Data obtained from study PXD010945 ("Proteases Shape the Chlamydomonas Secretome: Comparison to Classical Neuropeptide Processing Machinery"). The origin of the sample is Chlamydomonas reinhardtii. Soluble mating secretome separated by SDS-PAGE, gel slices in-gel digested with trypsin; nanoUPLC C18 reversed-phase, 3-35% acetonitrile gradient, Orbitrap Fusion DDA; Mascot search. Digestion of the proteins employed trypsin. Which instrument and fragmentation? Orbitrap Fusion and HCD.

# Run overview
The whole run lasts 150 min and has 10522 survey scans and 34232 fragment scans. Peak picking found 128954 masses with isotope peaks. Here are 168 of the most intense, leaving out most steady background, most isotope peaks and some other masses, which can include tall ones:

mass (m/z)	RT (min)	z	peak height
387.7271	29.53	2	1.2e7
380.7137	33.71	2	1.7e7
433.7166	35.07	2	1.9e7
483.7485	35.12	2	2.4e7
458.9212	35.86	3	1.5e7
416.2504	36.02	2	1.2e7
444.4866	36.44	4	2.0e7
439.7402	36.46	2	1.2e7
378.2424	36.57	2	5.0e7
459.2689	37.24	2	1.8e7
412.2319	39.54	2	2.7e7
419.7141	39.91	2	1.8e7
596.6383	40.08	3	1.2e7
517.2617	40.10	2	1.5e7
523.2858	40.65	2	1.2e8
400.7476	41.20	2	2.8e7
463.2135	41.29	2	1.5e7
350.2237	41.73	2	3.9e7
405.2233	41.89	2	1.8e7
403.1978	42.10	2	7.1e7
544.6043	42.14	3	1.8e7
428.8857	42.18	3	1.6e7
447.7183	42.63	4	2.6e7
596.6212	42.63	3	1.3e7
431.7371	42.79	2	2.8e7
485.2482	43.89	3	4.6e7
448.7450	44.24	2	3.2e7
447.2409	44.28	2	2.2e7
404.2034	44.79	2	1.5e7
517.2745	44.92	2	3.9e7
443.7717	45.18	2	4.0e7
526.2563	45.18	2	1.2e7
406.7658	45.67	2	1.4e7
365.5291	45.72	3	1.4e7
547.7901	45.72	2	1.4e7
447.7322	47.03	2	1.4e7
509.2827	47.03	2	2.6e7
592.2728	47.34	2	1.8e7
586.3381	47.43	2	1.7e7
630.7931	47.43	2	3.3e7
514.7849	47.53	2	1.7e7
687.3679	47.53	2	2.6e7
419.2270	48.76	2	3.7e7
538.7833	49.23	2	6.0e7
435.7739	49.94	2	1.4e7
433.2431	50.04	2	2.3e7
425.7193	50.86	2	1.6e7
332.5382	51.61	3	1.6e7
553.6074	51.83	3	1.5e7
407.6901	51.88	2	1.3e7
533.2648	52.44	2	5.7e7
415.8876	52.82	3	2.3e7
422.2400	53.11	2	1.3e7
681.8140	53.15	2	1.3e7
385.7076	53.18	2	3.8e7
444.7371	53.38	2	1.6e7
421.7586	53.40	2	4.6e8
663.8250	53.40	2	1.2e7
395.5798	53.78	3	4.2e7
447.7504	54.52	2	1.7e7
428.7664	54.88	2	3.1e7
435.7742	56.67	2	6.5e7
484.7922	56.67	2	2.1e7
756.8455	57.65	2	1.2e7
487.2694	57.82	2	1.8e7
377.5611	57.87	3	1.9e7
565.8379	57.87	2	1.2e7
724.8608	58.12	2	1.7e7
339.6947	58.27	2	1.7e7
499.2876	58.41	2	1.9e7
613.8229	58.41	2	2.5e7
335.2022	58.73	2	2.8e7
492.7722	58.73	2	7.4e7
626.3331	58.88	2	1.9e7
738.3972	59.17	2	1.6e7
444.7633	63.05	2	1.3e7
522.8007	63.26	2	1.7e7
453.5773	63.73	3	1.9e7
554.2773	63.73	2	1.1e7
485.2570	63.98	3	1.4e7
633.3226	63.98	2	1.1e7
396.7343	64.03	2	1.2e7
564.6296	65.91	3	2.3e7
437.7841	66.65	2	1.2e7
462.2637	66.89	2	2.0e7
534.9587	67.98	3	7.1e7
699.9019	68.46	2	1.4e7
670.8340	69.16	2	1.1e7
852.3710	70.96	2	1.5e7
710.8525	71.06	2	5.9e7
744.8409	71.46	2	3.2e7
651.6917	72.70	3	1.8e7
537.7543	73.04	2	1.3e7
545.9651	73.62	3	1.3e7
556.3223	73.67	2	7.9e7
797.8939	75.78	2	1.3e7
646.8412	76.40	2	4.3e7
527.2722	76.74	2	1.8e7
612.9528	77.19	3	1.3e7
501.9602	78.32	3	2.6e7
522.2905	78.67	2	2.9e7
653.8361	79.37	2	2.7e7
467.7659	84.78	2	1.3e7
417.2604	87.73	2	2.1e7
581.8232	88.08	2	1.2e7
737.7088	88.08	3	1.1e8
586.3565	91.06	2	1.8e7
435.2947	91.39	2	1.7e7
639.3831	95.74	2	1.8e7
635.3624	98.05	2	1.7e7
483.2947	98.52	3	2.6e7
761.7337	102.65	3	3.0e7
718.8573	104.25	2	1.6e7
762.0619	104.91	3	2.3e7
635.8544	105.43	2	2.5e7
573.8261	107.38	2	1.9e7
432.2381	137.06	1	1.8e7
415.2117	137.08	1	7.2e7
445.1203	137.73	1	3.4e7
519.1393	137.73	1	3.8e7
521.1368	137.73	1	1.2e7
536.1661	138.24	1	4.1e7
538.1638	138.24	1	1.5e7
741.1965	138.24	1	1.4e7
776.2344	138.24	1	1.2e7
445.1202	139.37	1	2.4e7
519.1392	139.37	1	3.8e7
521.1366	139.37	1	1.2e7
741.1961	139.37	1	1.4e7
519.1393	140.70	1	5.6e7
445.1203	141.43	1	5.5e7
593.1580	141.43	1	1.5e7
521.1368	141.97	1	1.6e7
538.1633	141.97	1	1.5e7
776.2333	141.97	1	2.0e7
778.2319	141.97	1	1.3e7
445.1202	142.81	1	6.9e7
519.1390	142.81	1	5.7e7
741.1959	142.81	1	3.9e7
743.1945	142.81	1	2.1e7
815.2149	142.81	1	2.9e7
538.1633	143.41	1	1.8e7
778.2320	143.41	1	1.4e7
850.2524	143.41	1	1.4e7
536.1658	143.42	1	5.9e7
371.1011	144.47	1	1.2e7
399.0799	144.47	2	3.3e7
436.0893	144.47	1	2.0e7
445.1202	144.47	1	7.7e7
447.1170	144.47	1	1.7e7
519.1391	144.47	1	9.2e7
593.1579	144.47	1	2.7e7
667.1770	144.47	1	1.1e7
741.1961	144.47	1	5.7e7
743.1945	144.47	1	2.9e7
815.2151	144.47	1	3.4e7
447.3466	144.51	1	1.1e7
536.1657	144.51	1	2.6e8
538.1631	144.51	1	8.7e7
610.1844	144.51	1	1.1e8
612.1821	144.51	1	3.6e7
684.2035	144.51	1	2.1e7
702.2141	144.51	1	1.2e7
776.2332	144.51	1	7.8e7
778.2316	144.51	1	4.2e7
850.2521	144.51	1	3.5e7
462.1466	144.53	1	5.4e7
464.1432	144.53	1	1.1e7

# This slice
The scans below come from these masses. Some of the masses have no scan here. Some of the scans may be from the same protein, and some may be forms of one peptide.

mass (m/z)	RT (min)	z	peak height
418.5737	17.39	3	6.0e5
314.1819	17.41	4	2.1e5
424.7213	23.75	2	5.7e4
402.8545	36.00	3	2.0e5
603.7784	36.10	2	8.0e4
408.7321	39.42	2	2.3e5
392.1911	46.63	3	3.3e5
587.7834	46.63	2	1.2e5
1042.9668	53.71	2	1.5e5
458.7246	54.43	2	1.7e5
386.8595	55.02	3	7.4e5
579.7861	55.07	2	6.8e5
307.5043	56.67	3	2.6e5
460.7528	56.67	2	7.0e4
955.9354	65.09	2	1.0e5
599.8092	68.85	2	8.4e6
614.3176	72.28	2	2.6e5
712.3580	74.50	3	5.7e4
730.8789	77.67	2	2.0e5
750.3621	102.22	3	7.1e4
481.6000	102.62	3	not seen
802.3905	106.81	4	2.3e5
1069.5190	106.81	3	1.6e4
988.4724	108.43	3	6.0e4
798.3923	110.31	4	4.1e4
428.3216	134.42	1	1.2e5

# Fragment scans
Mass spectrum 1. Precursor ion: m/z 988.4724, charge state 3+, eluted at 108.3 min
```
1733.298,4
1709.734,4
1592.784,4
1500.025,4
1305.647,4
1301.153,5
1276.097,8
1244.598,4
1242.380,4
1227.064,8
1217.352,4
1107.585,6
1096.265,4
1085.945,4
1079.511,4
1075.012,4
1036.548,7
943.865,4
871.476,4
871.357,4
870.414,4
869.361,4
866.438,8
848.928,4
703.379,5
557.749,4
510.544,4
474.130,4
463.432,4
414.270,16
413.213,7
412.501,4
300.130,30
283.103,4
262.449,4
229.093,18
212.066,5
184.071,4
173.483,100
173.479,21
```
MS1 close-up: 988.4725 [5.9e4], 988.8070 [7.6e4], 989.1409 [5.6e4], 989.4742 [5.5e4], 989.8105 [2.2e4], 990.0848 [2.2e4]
First choice: NNAIVGNIGHFDNEVDM[Oxidation]AGLYAW[Dioxidation]PGIK (toss-up, 40%) or another sequence or form (toss-up, 60%)
Protein: Adenosylhomocysteinase (CHLRE_03g204250v5, A8IXE0), if the peptide is right
Annotated peaks: b2-NH3 at 212.066 | b2 at 229.093 | b3-NH3 at 283.103 | b3 at 300.130 | b4 at 413.213 | y4 at 414.270 | y6 at 703.379 | y7 at 866.438 | y9 at 1036.548 | y10 at 1107.585 | y23^2 at 1276.097 | y12-CH4SO at 1305.647

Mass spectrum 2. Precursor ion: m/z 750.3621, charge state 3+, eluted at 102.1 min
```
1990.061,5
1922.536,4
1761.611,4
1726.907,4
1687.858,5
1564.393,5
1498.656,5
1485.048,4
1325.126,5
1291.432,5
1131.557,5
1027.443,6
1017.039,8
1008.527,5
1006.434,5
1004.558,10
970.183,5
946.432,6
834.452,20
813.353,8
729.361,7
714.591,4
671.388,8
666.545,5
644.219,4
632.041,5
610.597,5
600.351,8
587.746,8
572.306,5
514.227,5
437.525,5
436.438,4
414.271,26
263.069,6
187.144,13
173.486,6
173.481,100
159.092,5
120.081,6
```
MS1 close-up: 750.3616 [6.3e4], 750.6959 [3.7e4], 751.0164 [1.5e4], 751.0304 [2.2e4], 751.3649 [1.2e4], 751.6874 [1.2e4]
First choice: IGHFDNEVDM[Oxidation]AGLYAWPGIK (very likely, 90%)
Protein: Adenosylhomocysteinase (CHLRE_03g204250v5, A8IXE0)
Annotated peaks: F immonium at 120.081 | W immonium at 159.092 | y4 at 414.271 | b9^2 at 514.227 | b10^2 at 587.746 | y5 at 600.351 | y6 at 671.388 | b7 at 813.353 | y7 at 834.452 | y9 at 1004.558 | b9 at 1027.443

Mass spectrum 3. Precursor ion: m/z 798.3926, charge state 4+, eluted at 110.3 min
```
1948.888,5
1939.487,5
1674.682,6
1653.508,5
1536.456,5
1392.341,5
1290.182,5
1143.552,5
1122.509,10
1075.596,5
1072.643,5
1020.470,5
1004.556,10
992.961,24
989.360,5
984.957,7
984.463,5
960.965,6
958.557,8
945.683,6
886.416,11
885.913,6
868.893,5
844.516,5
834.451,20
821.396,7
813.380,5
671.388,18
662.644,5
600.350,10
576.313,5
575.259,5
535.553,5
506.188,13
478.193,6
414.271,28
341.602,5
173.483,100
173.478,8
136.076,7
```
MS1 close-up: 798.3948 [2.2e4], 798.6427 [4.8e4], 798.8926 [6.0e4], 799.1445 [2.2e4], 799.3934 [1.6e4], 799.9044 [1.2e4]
Relative to scan 2, this peptide measures about 941.48 Da heavier. Recurring here: that scan's y4, y5, y6, y7 and y9.
First choice: M[Oxidation]KNNAIVGNIGHFDNEVDMAGLYAWPGIK (very likely, 90%)
Protein: Adenosylhomocysteinase (CHLRE_03g204250v5, A8IXE0)
Annotated peaks: Y immonium at 136.076 | y4 at 414.271 | int. FDNE at 506.188 | b5 at 575.259 | y5 at 600.350 | y6 at 671.388 | b15^2 at 821.396 | y7 at 834.451 | b16^2 at 885.913 | b16^2 isotope at 886.416 | b18^2 at 992.961 | y9 at 1004.556 | y10 at 1075.596 | b21^2 at 1122.509

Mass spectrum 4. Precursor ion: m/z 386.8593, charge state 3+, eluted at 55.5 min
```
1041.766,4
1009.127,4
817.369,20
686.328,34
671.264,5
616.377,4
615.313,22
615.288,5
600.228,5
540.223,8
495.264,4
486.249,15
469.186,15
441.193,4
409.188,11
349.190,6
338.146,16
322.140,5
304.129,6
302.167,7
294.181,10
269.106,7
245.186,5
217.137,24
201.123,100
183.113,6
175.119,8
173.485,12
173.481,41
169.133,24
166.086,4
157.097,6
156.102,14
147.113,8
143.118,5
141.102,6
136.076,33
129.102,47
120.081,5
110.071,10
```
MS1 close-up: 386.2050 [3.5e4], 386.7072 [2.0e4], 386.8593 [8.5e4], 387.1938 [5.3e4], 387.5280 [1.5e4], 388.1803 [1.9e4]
First choice: DIIMAEHMAK (near certain, 99%)
Protein: Adenosylhomocysteinase (CHLRE_03g204250v5, A8IXE0)
Annotated peaks: H immonium at 110.071 | y1-H2O at 129.102 | y1 at 147.113 | a2 at 201.123 | int. AEH at 338.146 | y3 at 349.190 | y7^2 at 409.188 | int. MAEH at 469.186 | y4 at 486.249 | y5 at 615.288 | y6 at 686.328 | y7 at 817.369

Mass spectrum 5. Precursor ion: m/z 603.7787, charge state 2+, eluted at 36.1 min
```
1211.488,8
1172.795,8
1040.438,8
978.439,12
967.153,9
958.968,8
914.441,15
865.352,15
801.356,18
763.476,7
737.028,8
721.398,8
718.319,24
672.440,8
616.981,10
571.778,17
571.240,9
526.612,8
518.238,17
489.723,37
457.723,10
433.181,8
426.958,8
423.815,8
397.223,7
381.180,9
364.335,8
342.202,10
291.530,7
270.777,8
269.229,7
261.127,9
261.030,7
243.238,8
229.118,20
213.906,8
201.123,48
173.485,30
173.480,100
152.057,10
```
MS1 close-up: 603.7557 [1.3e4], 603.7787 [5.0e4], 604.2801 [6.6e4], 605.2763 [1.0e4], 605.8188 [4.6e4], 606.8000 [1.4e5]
First choice: DIIM[Oxidation]AEHM[Dioxidation]AK (likely, 70%) or another sequence or form (long shot, 30%)
Protein: Adenosylhomocysteinase (CHLRE_03g204250v5, A8IXE0), if the peptide is right
Annotated peaks: a2 at 201.123 | b2 at 229.118 | b3 at 342.202 | y3 at 381.180 | y7^2 at 433.181 | y8-CH4SO^2 at 457.723 | y8^2 at 489.723 | y4 at 518.238 | prec-CH4SO^2 at 571.778 | y6 at 718.319 | y7-CH4SO at 801.356 | y7 at 865.352 | y8-CH4SO at 914.441 | y8 at 978.439

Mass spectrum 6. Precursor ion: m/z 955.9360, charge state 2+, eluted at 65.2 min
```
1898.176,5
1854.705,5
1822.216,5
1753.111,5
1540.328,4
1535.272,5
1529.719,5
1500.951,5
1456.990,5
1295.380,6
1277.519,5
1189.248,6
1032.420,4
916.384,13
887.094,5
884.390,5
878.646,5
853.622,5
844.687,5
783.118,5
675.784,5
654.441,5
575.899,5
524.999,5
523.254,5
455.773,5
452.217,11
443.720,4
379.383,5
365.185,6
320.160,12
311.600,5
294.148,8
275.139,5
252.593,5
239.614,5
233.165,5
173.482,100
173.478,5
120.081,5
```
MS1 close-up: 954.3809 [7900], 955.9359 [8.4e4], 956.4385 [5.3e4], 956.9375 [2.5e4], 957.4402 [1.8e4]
First choice: TAFIAGYGDVGKGC[Trioxidation]ASAM[Oxidation]K (long shot, 35%) or another sequence or form (likely, 65%)
Protein: Adenosylhomocysteinase (CHLRE_03g204250v5, A8IXE0), if the peptide is right
Annotated peaks: F immonium at 120.081 | y2 at 294.148 | b3 at 320.160 | y3 at 365.185 | y4 at 452.217 | y5 at 523.254 | y13^2 at 675.784 | y9 at 916.384

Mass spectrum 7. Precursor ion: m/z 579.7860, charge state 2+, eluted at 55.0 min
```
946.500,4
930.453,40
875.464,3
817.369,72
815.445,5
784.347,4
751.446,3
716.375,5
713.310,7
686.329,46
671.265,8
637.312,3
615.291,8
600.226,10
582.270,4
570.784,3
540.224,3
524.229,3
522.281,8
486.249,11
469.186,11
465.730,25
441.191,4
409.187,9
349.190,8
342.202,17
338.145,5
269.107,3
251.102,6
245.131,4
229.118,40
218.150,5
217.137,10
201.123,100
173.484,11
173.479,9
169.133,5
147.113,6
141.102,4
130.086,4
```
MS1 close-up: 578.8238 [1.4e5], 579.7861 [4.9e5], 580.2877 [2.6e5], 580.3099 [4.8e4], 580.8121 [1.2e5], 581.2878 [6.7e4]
Same neutral mass as scan 4, in a different charge state. Shared peaks include that scan's y1, y3, y4, y5, y6, y7 and y7^2.
First choice: DIIMAEHMAK (near certain, 99%)
Protein: Adenosylhomocysteinase (CHLRE_03g204250v5, A8IXE0)
Annotated peaks: y1-NH3 at 130.086 | y1 at 147.113 | a2 at 201.123 | int. IM-CO at 217.137 | y2 at 218.150 | b2 at 229.118 | int. IM at 245.131 | int. HM at 269.107 | int. AEH at 338.145 | b3 at 342.202 | y3 at 349.190 | y7^2 at 409.187 | y8^2 at 465.730 | int. MAEH at 469.186 | y4 at 486.249 | prec-H2O^2 at 570.784 | y5 at 615.291 | y6 at 686.329 | y7 at 817.369 | y8 at 930.453

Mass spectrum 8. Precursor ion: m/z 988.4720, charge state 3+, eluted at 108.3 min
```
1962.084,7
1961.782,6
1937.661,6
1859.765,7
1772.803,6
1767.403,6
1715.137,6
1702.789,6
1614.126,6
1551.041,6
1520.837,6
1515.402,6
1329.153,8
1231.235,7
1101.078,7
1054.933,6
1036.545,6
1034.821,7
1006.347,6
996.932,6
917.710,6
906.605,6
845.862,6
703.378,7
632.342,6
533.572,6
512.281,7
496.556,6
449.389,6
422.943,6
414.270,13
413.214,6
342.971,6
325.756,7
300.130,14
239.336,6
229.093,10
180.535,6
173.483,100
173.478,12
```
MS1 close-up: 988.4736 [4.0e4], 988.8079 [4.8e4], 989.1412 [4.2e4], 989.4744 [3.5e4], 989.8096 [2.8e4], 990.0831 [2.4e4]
First choice: NNAIVGNIGHFDNEVDM[Oxidation]AGLYAW[Dioxidation]PGIK (toss-up, 40%) or another sequence or form (toss-up, 60%)
Protein: Adenosylhomocysteinase (CHLRE_03g204250v5, A8IXE0), if the peptide is right
Annotated peaks: b2 at 229.093 | b3 at 300.130 | b4 at 413.214 | y4 at 414.270 | b5 at 512.281 | y5 at 632.342 | y6 at 703.378 | y9 at 1036.545

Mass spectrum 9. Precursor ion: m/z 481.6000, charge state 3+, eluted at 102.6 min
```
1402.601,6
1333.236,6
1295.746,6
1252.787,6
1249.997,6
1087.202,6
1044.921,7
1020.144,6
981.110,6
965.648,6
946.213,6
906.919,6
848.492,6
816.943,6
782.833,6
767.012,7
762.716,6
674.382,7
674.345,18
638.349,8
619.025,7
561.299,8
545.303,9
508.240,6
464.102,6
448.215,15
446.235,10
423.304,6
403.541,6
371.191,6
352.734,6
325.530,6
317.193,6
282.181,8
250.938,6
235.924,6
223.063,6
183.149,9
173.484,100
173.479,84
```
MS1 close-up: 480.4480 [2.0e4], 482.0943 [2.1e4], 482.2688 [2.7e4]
First choice: TAIEQLLEVEAAR (very likely, 90%)
Protein: diphthine methyl ester synthase (CHLRE_05g233300v5, A0A2K3DRT9)
Annotated peaks: y3 at 317.193 | y4 at 446.235 | y5 at 545.303 | b6-H2O at 638.349 | y6 at 674.345

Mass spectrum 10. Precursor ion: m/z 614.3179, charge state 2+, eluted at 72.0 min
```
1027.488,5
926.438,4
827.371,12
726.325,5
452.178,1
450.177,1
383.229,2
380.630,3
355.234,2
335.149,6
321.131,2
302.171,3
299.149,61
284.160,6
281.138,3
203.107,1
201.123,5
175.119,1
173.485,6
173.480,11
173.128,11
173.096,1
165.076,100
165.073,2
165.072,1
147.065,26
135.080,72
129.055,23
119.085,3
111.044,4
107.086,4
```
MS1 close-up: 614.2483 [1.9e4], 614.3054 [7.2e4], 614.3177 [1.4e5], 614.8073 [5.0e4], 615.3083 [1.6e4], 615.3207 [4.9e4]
First choice: unidentified

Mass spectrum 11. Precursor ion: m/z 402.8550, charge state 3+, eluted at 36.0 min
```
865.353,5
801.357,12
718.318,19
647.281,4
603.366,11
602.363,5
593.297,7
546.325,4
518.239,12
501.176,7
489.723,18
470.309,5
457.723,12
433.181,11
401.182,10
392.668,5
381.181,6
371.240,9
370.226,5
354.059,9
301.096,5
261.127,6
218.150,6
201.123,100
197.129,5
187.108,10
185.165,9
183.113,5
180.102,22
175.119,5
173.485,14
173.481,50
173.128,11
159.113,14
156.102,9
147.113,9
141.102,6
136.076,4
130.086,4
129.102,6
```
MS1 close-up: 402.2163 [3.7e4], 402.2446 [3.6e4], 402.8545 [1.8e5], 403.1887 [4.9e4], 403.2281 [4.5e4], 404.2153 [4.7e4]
Against scan 7, the neutral mass is about 47.99 Da heavier. Shared peaks include that scan's y1 and y2. Shifted by that mass, divided by the ion's charge: that scan's y7 to 865.353, y7^2 to 433.181, y8^2 to 489.723.
First choice: DIIM[Oxidation]AEHM[Dioxidation]AK (very likely, 90%)
Protein: Adenosylhomocysteinase (CHLRE_03g204250v5, A8IXE0)
Annotated peaks: y1-H2O at 129.102 | y1-NH3 at 130.086 | y1 at 147.113 | a2 at 201.123 | y2 at 218.150 | int. IM[Oxidation] at 261.127 | int. HM[Dioxidation] at 301.096 | y3 at 381.181 | y7-CH4SO^2 at 401.182 | y7^2 at 433.181 | y8-CH4SO^2 at 457.723 | y8^2 at 489.723 | int. AEHM[Dioxidation] at 501.176 | y4 at 518.239 | y5 at 647.281 | y6 at 718.318 | y7-CH4SO at 801.357 | y7 at 865.353

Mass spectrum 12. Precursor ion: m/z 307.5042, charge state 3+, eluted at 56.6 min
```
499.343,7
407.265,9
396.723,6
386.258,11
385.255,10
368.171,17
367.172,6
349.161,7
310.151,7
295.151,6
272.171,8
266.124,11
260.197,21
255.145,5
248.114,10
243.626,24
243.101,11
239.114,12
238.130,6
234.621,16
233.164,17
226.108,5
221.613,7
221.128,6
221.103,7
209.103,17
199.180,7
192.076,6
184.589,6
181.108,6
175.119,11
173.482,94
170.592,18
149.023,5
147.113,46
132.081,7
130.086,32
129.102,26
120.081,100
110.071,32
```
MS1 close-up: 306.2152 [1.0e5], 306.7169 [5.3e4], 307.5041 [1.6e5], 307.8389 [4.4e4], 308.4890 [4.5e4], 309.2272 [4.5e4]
First choice: GAHTFFIK (near certain, 99%)
Protein: NAD(P)-binding domain-containing protein (CHLRE_13g608000v5, A0A2K3D1L4)
Annotated peaks: H immonium at 110.071 | F immonium at 120.081 | y1-H2O at 129.102 | y1-NH3 at 130.086 | y1 at 147.113 | int. AH-CO at 181.108 | int. AH at 209.103 | int. HT-H2O at 221.103 | a3 at 238.130 | int. HT at 239.114 | b3-H2O at 248.114 | y2 at 260.197 | b3 at 266.124 | int. AHT at 310.151 | b4-H2O at 349.161 | b4 at 367.172 | y6^2 at 396.723 | y3 at 407.265

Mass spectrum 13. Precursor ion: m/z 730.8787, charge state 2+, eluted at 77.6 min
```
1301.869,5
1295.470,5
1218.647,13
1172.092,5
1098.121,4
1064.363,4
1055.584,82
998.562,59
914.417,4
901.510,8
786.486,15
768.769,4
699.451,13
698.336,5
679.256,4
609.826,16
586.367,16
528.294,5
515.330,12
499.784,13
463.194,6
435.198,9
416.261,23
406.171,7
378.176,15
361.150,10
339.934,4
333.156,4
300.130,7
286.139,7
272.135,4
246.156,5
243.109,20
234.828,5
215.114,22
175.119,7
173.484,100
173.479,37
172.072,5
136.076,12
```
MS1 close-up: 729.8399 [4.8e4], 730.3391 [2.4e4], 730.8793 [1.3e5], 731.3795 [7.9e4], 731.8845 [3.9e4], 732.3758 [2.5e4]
First choice: GGGAYGPDSLAVGIAR (near certain, 99%)
Protein: diphthine methyl ester synthase (CHLRE_05g233300v5, A0A2K3DRT9)
Annotated peaks: Y immonium at 136.076 | b3 at 172.072 | y1 at 175.119 | a4 at 215.114 | b4 at 243.109 | y2 at 246.156 | a5 at 378.176 | b5 at 406.171 | y4 at 416.261 | a6 at 435.198 | b6 at 463.194 | y10^2 at 499.784 | y5 at 515.330 | y11^2 at 528.294 | y6 at 586.367 | y12^2 at 609.826 | y7 at 699.451 | y8 at 786.486 | y9 at 901.510 | y10 at 998.562 | y11 at 1055.584 | y12 at 1218.647

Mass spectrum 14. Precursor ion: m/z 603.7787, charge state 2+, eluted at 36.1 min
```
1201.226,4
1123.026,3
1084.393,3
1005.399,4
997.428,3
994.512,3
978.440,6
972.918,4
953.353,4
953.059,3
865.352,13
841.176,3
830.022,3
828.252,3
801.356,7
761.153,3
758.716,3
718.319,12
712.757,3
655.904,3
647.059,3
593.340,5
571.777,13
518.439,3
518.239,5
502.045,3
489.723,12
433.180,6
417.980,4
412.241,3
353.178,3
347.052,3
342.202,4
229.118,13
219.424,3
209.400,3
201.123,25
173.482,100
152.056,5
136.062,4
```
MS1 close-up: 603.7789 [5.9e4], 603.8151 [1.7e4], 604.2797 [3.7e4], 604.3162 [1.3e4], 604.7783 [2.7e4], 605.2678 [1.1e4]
First choice: DIIM[Oxidation]AEHM[Dioxidation]AK (long shot, 25%) or another sequence or form (likely, 75%)
Protein: Adenosylhomocysteinase (CHLRE_03g204250v5, A8IXE0), if the peptide is right
Annotated peaks: a2 at 201.123 | b2 at 229.118 | b3 at 342.202 | y7^2 at 433.180 | y8^2 at 489.723 | y4 at 518.239 | prec-CH4SO^2 at 571.777 | y6 at 718.319 | y7-CH4SO at 801.356 | y7 at 865.352 | y8 at 978.440

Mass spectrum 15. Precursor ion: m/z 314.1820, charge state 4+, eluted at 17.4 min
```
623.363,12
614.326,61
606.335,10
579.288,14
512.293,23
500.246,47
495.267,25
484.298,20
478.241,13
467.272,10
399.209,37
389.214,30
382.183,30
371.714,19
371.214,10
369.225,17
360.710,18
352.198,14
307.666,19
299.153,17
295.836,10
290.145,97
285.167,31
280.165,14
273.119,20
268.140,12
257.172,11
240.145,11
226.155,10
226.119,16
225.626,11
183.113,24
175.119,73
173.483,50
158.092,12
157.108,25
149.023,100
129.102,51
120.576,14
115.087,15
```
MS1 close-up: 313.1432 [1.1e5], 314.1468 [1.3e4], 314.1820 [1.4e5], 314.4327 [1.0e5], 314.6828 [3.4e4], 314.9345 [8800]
First choice: RQNIKPQVDR (near certain, 99%)
Protein: Adenosylhomocysteinase (CHLRE_03g204250v5, A8IXE0)
Annotated peaks: y1-H2O at 157.108 | y1-NH3 at 158.092 | y1 at 175.119 | int. PQ at 226.119 | int. KP at 226.155 | a2 at 257.172 | b2-NH3 at 268.140 | y2-NH3 at 273.119 | b2 at 285.167 | y2 at 290.145 | y5-NH3^2 at 299.153 | y5^2 at 307.666 | b6-NH3^2 at 360.710 | b6^2 at 369.225 | a3 at 371.214 | y6^2 at 371.714 | b3-NH3 at 382.183 | y3 at 389.214 | b3 at 399.209 | a4 at 484.298 | b4-NH3 at 495.267 | y4-NH3 at 500.246 | b4 at 512.293 | y5 at 614.326 | b5-NH3 at 623.363

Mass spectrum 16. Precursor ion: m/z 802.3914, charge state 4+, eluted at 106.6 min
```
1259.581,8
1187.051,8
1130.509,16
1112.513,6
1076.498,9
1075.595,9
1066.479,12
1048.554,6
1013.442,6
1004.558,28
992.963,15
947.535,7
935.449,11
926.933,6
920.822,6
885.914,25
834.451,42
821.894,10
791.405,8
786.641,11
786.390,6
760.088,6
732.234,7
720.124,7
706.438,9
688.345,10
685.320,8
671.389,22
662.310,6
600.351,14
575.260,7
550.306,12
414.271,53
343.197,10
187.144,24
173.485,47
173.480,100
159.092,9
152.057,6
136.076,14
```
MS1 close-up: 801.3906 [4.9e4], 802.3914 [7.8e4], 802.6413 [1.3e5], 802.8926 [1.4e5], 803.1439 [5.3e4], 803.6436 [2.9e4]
Relative to scan 3, the neutral mass is about 16.00 Da heavier. The peaks in common include that scan's b16^2, b18^2, y4, y5, y6, y7, y9 and y10. Moved by the same mass, divided by the ion's charge: that scan's b21^2 to 1130.509.
First choice: M[Oxidation]KNNAIVGNIGHFDNEVDM[Oxidation]AGLYAWPGIK (very likely, 90%)
Protein: Adenosylhomocysteinase (CHLRE_03g204250v5, A8IXE0)
Annotated peaks: Y immonium at 136.076 | W immonium at 159.092 | y4 at 414.271 | b5 at 575.260 | y5 at 600.351 | b18^3 at 662.310 | y6 at 671.389 | b6 at 688.345 | prec-CH4SO^4 at 786.390 | prec-CH4SO^4 isotope at 786.641 | y7 at 834.451 | b16^2 at 885.914 | b17-NH3^2 at 926.933 | b17^2 at 935.449 | y8 at 947.535 | b18^2 at 992.963 | y9 at 1004.558 | b19^2 at 1066.479 | y10 at 1075.595 | b21^2 at 1130.509 | b22^2 at 1187.051 | b23-H2O^2 at 1259.581

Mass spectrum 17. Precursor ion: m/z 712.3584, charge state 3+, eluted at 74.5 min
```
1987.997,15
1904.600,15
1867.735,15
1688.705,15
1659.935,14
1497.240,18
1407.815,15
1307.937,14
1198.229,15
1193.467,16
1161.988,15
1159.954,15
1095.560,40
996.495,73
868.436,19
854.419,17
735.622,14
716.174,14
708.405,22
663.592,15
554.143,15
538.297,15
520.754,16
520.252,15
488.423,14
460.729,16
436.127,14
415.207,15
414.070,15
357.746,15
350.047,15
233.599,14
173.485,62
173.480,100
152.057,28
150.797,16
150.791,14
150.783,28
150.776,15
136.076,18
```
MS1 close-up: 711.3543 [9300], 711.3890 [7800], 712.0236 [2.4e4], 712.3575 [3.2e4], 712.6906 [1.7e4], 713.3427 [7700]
First choice: VVHNASVM[Oxidation]NAVGAC[Carbamidomethyl]GLSLYR via the M+1 peak (very likely, 90%)
Protein: diphthine methyl ester synthase (CHLRE_05g233300v5, A0A2K3DRT9)
Annotated peaks: Y immonium at 136.076 | b10^2 at 520.252 | b10^2 isotope at 520.754 | y4 at 538.297 | y6 at 708.405 | b8 at 854.419 | y7 at 868.436 | y9 at 996.495 | y10 at 1095.560

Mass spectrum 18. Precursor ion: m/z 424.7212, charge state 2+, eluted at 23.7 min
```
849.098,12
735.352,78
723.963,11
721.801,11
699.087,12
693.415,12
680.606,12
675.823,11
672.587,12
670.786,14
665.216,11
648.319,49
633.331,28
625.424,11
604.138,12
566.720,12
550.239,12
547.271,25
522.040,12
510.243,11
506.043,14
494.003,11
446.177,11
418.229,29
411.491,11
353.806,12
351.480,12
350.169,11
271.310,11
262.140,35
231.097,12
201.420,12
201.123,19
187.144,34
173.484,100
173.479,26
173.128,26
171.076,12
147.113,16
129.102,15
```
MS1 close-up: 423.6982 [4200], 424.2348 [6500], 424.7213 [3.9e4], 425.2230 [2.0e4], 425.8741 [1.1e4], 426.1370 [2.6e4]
First choice: LSTEGVDK (near certain, 99%)
Protein: Malate dehydrogenase, mitochondrial (Q42686)
Annotated peaks: y1-H2O at 129.102 | y1 at 147.113 | a2 at 173.128 | b2 at 201.123 | y2 at 262.140 | y4 at 418.229 | y5 at 547.271 | y6 at 648.319 | y7 at 735.352

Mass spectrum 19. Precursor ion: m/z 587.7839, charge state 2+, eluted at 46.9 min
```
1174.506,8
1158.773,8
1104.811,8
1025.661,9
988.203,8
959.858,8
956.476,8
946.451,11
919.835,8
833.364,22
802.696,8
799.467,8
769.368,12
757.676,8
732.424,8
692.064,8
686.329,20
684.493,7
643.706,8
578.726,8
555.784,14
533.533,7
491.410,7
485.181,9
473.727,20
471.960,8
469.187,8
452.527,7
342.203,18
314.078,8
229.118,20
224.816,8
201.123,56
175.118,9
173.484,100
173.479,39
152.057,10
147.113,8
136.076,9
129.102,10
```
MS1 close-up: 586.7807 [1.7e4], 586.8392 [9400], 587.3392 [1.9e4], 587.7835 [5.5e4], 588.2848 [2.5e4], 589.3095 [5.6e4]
Against scan 7, this peptide measures about 16.00 Da heavier. Shared peaks include that scan's b2, b3, y1 and y6. Shifted by that mass, divided by the ion's charge: that scan's y7 to 833.364, y8 to 946.451, y8^2 to 473.727.
First choice: DIIM[Oxidation]AEHMAK (very likely, 90%)
Protein: Adenosylhomocysteinase (CHLRE_03g204250v5, A8IXE0)
Annotated peaks: y1-H2O at 129.102 | y1 at 147.113 | a2 at 201.123 | b2 at 229.118 | b3 at 342.203 | int. AEHM at 469.187 | y8^2 at 473.727 | int. M[Oxidation]AEH at 485.181 | prec-CH4SO^2 at 555.784 | y6 at 686.329 | y7-CH4SO at 769.368 | y7 at 833.364 | y8 at 946.451

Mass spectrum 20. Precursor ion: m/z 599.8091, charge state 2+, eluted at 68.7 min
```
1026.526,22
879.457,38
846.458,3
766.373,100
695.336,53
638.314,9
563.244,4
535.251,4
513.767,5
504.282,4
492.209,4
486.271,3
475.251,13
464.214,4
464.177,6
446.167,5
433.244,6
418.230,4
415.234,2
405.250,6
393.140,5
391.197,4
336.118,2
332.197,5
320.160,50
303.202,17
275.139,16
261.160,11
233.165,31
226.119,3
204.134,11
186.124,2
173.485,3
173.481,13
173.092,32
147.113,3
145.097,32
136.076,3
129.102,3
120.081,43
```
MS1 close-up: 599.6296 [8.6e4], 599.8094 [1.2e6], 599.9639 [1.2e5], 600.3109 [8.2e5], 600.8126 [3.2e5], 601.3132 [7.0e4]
First choice: TAFIAGYGDVGK (near certain, 99%)
Protein: Adenosylhomocysteinase (CHLRE_03g204250v5, A8IXE0)
Annotated peaks: F immonium at 120.081 | y1-H2O at 129.102 | Y immonium at 136.076 | a2 at 145.097 | y1 at 147.113 | b2 at 173.092 | y2-H2O at 186.124 | y2 at 204.134 | int. FI-CO at 233.165 | int. FI at 261.160 | y3 at 303.202 | b3 at 320.160 | int. AFI at 332.197 | int. YGD at 336.118 | int. GYGD at 393.140 | a4 at 405.250 | b4-H2O at 415.234 | y4 at 418.230 | b4 at 433.244 | y5 at 475.251 | b5-H2O at 486.271 | b5 at 504.282 | y10^2 at 513.767 | y6 at 638.314 | y7 at 695.336 | y8 at 766.373 | y9 at 879.457 | y10 at 1026.526

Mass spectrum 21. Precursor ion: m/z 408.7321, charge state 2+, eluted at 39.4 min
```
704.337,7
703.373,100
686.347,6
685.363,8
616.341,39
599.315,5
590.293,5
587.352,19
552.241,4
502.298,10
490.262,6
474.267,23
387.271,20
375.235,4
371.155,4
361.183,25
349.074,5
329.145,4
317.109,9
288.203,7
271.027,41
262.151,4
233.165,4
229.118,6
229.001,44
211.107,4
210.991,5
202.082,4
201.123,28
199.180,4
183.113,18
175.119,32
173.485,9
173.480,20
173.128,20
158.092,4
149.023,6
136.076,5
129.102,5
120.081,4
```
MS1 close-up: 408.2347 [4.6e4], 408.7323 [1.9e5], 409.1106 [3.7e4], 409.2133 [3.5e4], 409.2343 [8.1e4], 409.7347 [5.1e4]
First choice: ISNDVLR (near certain, 99%)
Protein: Large ribosomal subunit protein uL1 (RPL10A, Q9SW75)
Annotated peaks: y1-NH3 at 158.092 | a2 at 173.128 | y1 at 175.119 | b2-H2O at 183.113 | b2 at 201.123 | int. SN at 202.082 | y2 at 288.203 | int. SND at 317.109 | int. NDV at 329.145 | y3 at 387.271 | y4 at 502.298 | y5-NH3 at 599.315 | y5 at 616.341 | y6-H2O at 685.363 | y6-NH3 at 686.347 | y6 at 703.373

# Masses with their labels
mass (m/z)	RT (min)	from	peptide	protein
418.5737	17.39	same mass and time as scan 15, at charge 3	RQNIKPQVDR	Adenosylhomocysteinase (A8IXE0)
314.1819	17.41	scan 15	RQNIKPQVDR	Adenosylhomocysteinase (A8IXE0)
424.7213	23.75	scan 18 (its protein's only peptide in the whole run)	LSTEGVDK	Malate dehydrogenase, mitochondrial (Q42686) (rests on one peptide)
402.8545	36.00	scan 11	DIIM[Oxidation]AEHM[Dioxidation]AK	Adenosylhomocysteinase (A8IXE0)
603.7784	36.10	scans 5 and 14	DIIM[Oxidation]AEHM[Dioxidation]AK (uncertain)	Adenosylhomocysteinase (A8IXE0), if the peptide is right
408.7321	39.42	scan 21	ISNDVLR	RPL10A
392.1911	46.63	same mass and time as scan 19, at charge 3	DIIM[Oxidation]AEHMAK	Adenosylhomocysteinase (A8IXE0)
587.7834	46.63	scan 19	DIIM[Oxidation]AEHMAK	Adenosylhomocysteinase (A8IXE0)
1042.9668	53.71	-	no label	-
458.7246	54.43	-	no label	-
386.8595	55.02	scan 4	DIIMAEHMAK	Adenosylhomocysteinase (A8IXE0)
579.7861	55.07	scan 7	DIIMAEHMAK	Adenosylhomocysteinase (A8IXE0)
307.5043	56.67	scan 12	GAHTFFIK	NAD(P)-binding domain-containing protein (A0A2K3D1L4)
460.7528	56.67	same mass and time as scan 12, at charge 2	GAHTFFIK	NAD(P)-binding domain-containing protein (A0A2K3D1L4)
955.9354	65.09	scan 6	TAFIAGYGDVGKGC[Trioxidation]ASAM[Oxidation]K (only a guess)	Adenosylhomocysteinase (A8IXE0), if the peptide is right
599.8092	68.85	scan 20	TAFIAGYGDVGK	Adenosylhomocysteinase (A8IXE0)
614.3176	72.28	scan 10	no label	-
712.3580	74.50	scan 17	VVHNASVM[Oxidation]NAVGAC[Carbamidomethyl]GLSLYR via the M+1 peak	diphthine methyl ester synthase (A0A2K3DRT9)
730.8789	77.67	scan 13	GGGAYGPDSLAVGIAR	diphthine methyl ester synthase (A0A2K3DRT9)
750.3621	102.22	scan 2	IGHFDNEVDM[Oxidation]AGLYAWPGIK	Adenosylhomocysteinase (A8IXE0)
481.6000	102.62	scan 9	TAIEQLLEVEAAR	diphthine methyl ester synthase (A0A2K3DRT9)
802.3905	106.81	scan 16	M[Oxidation]KNNAIVGNIGHFDNEVDM[Oxidation]AGLYAWPGIK	Adenosylhomocysteinase (A8IXE0)
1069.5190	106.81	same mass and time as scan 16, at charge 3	M[Oxidation]KNNAIVGNIGHFDNEVDM[Oxidation]AGLYAWPGIK	Adenosylhomocysteinase (A8IXE0)
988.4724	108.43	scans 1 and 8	NNAIVGNIGHFDNEVDM[Oxidation]AGLYAW[Dioxidation]PGIK (only a guess)	Adenosylhomocysteinase (A8IXE0), if the peptide is right
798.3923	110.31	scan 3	M[Oxidation]KNNAIVGNIGHFDNEVDMAGLYAWPGIK	Adenosylhomocysteinase (A8IXE0)
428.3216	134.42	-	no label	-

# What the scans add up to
- Scans 2, 3, 4, 7, 11, 15, 16, 19 and 20: 5 peptides of Adenosylhomocysteinase (CHLRE_03g204250v5, A8IXE0). These scans cover residues 263-274 and 328-376 of its 483 residues. Scans 1, 5, 6, 8 and 14 may belong here too.
- Scans 9, 13 and 17: 3 peptides of diphthine methyl ester synthase (CHLRE_05g233300v5, A0A2K3DRT9). These scans cover residues 108-127 and 193-221 of its 300 residues.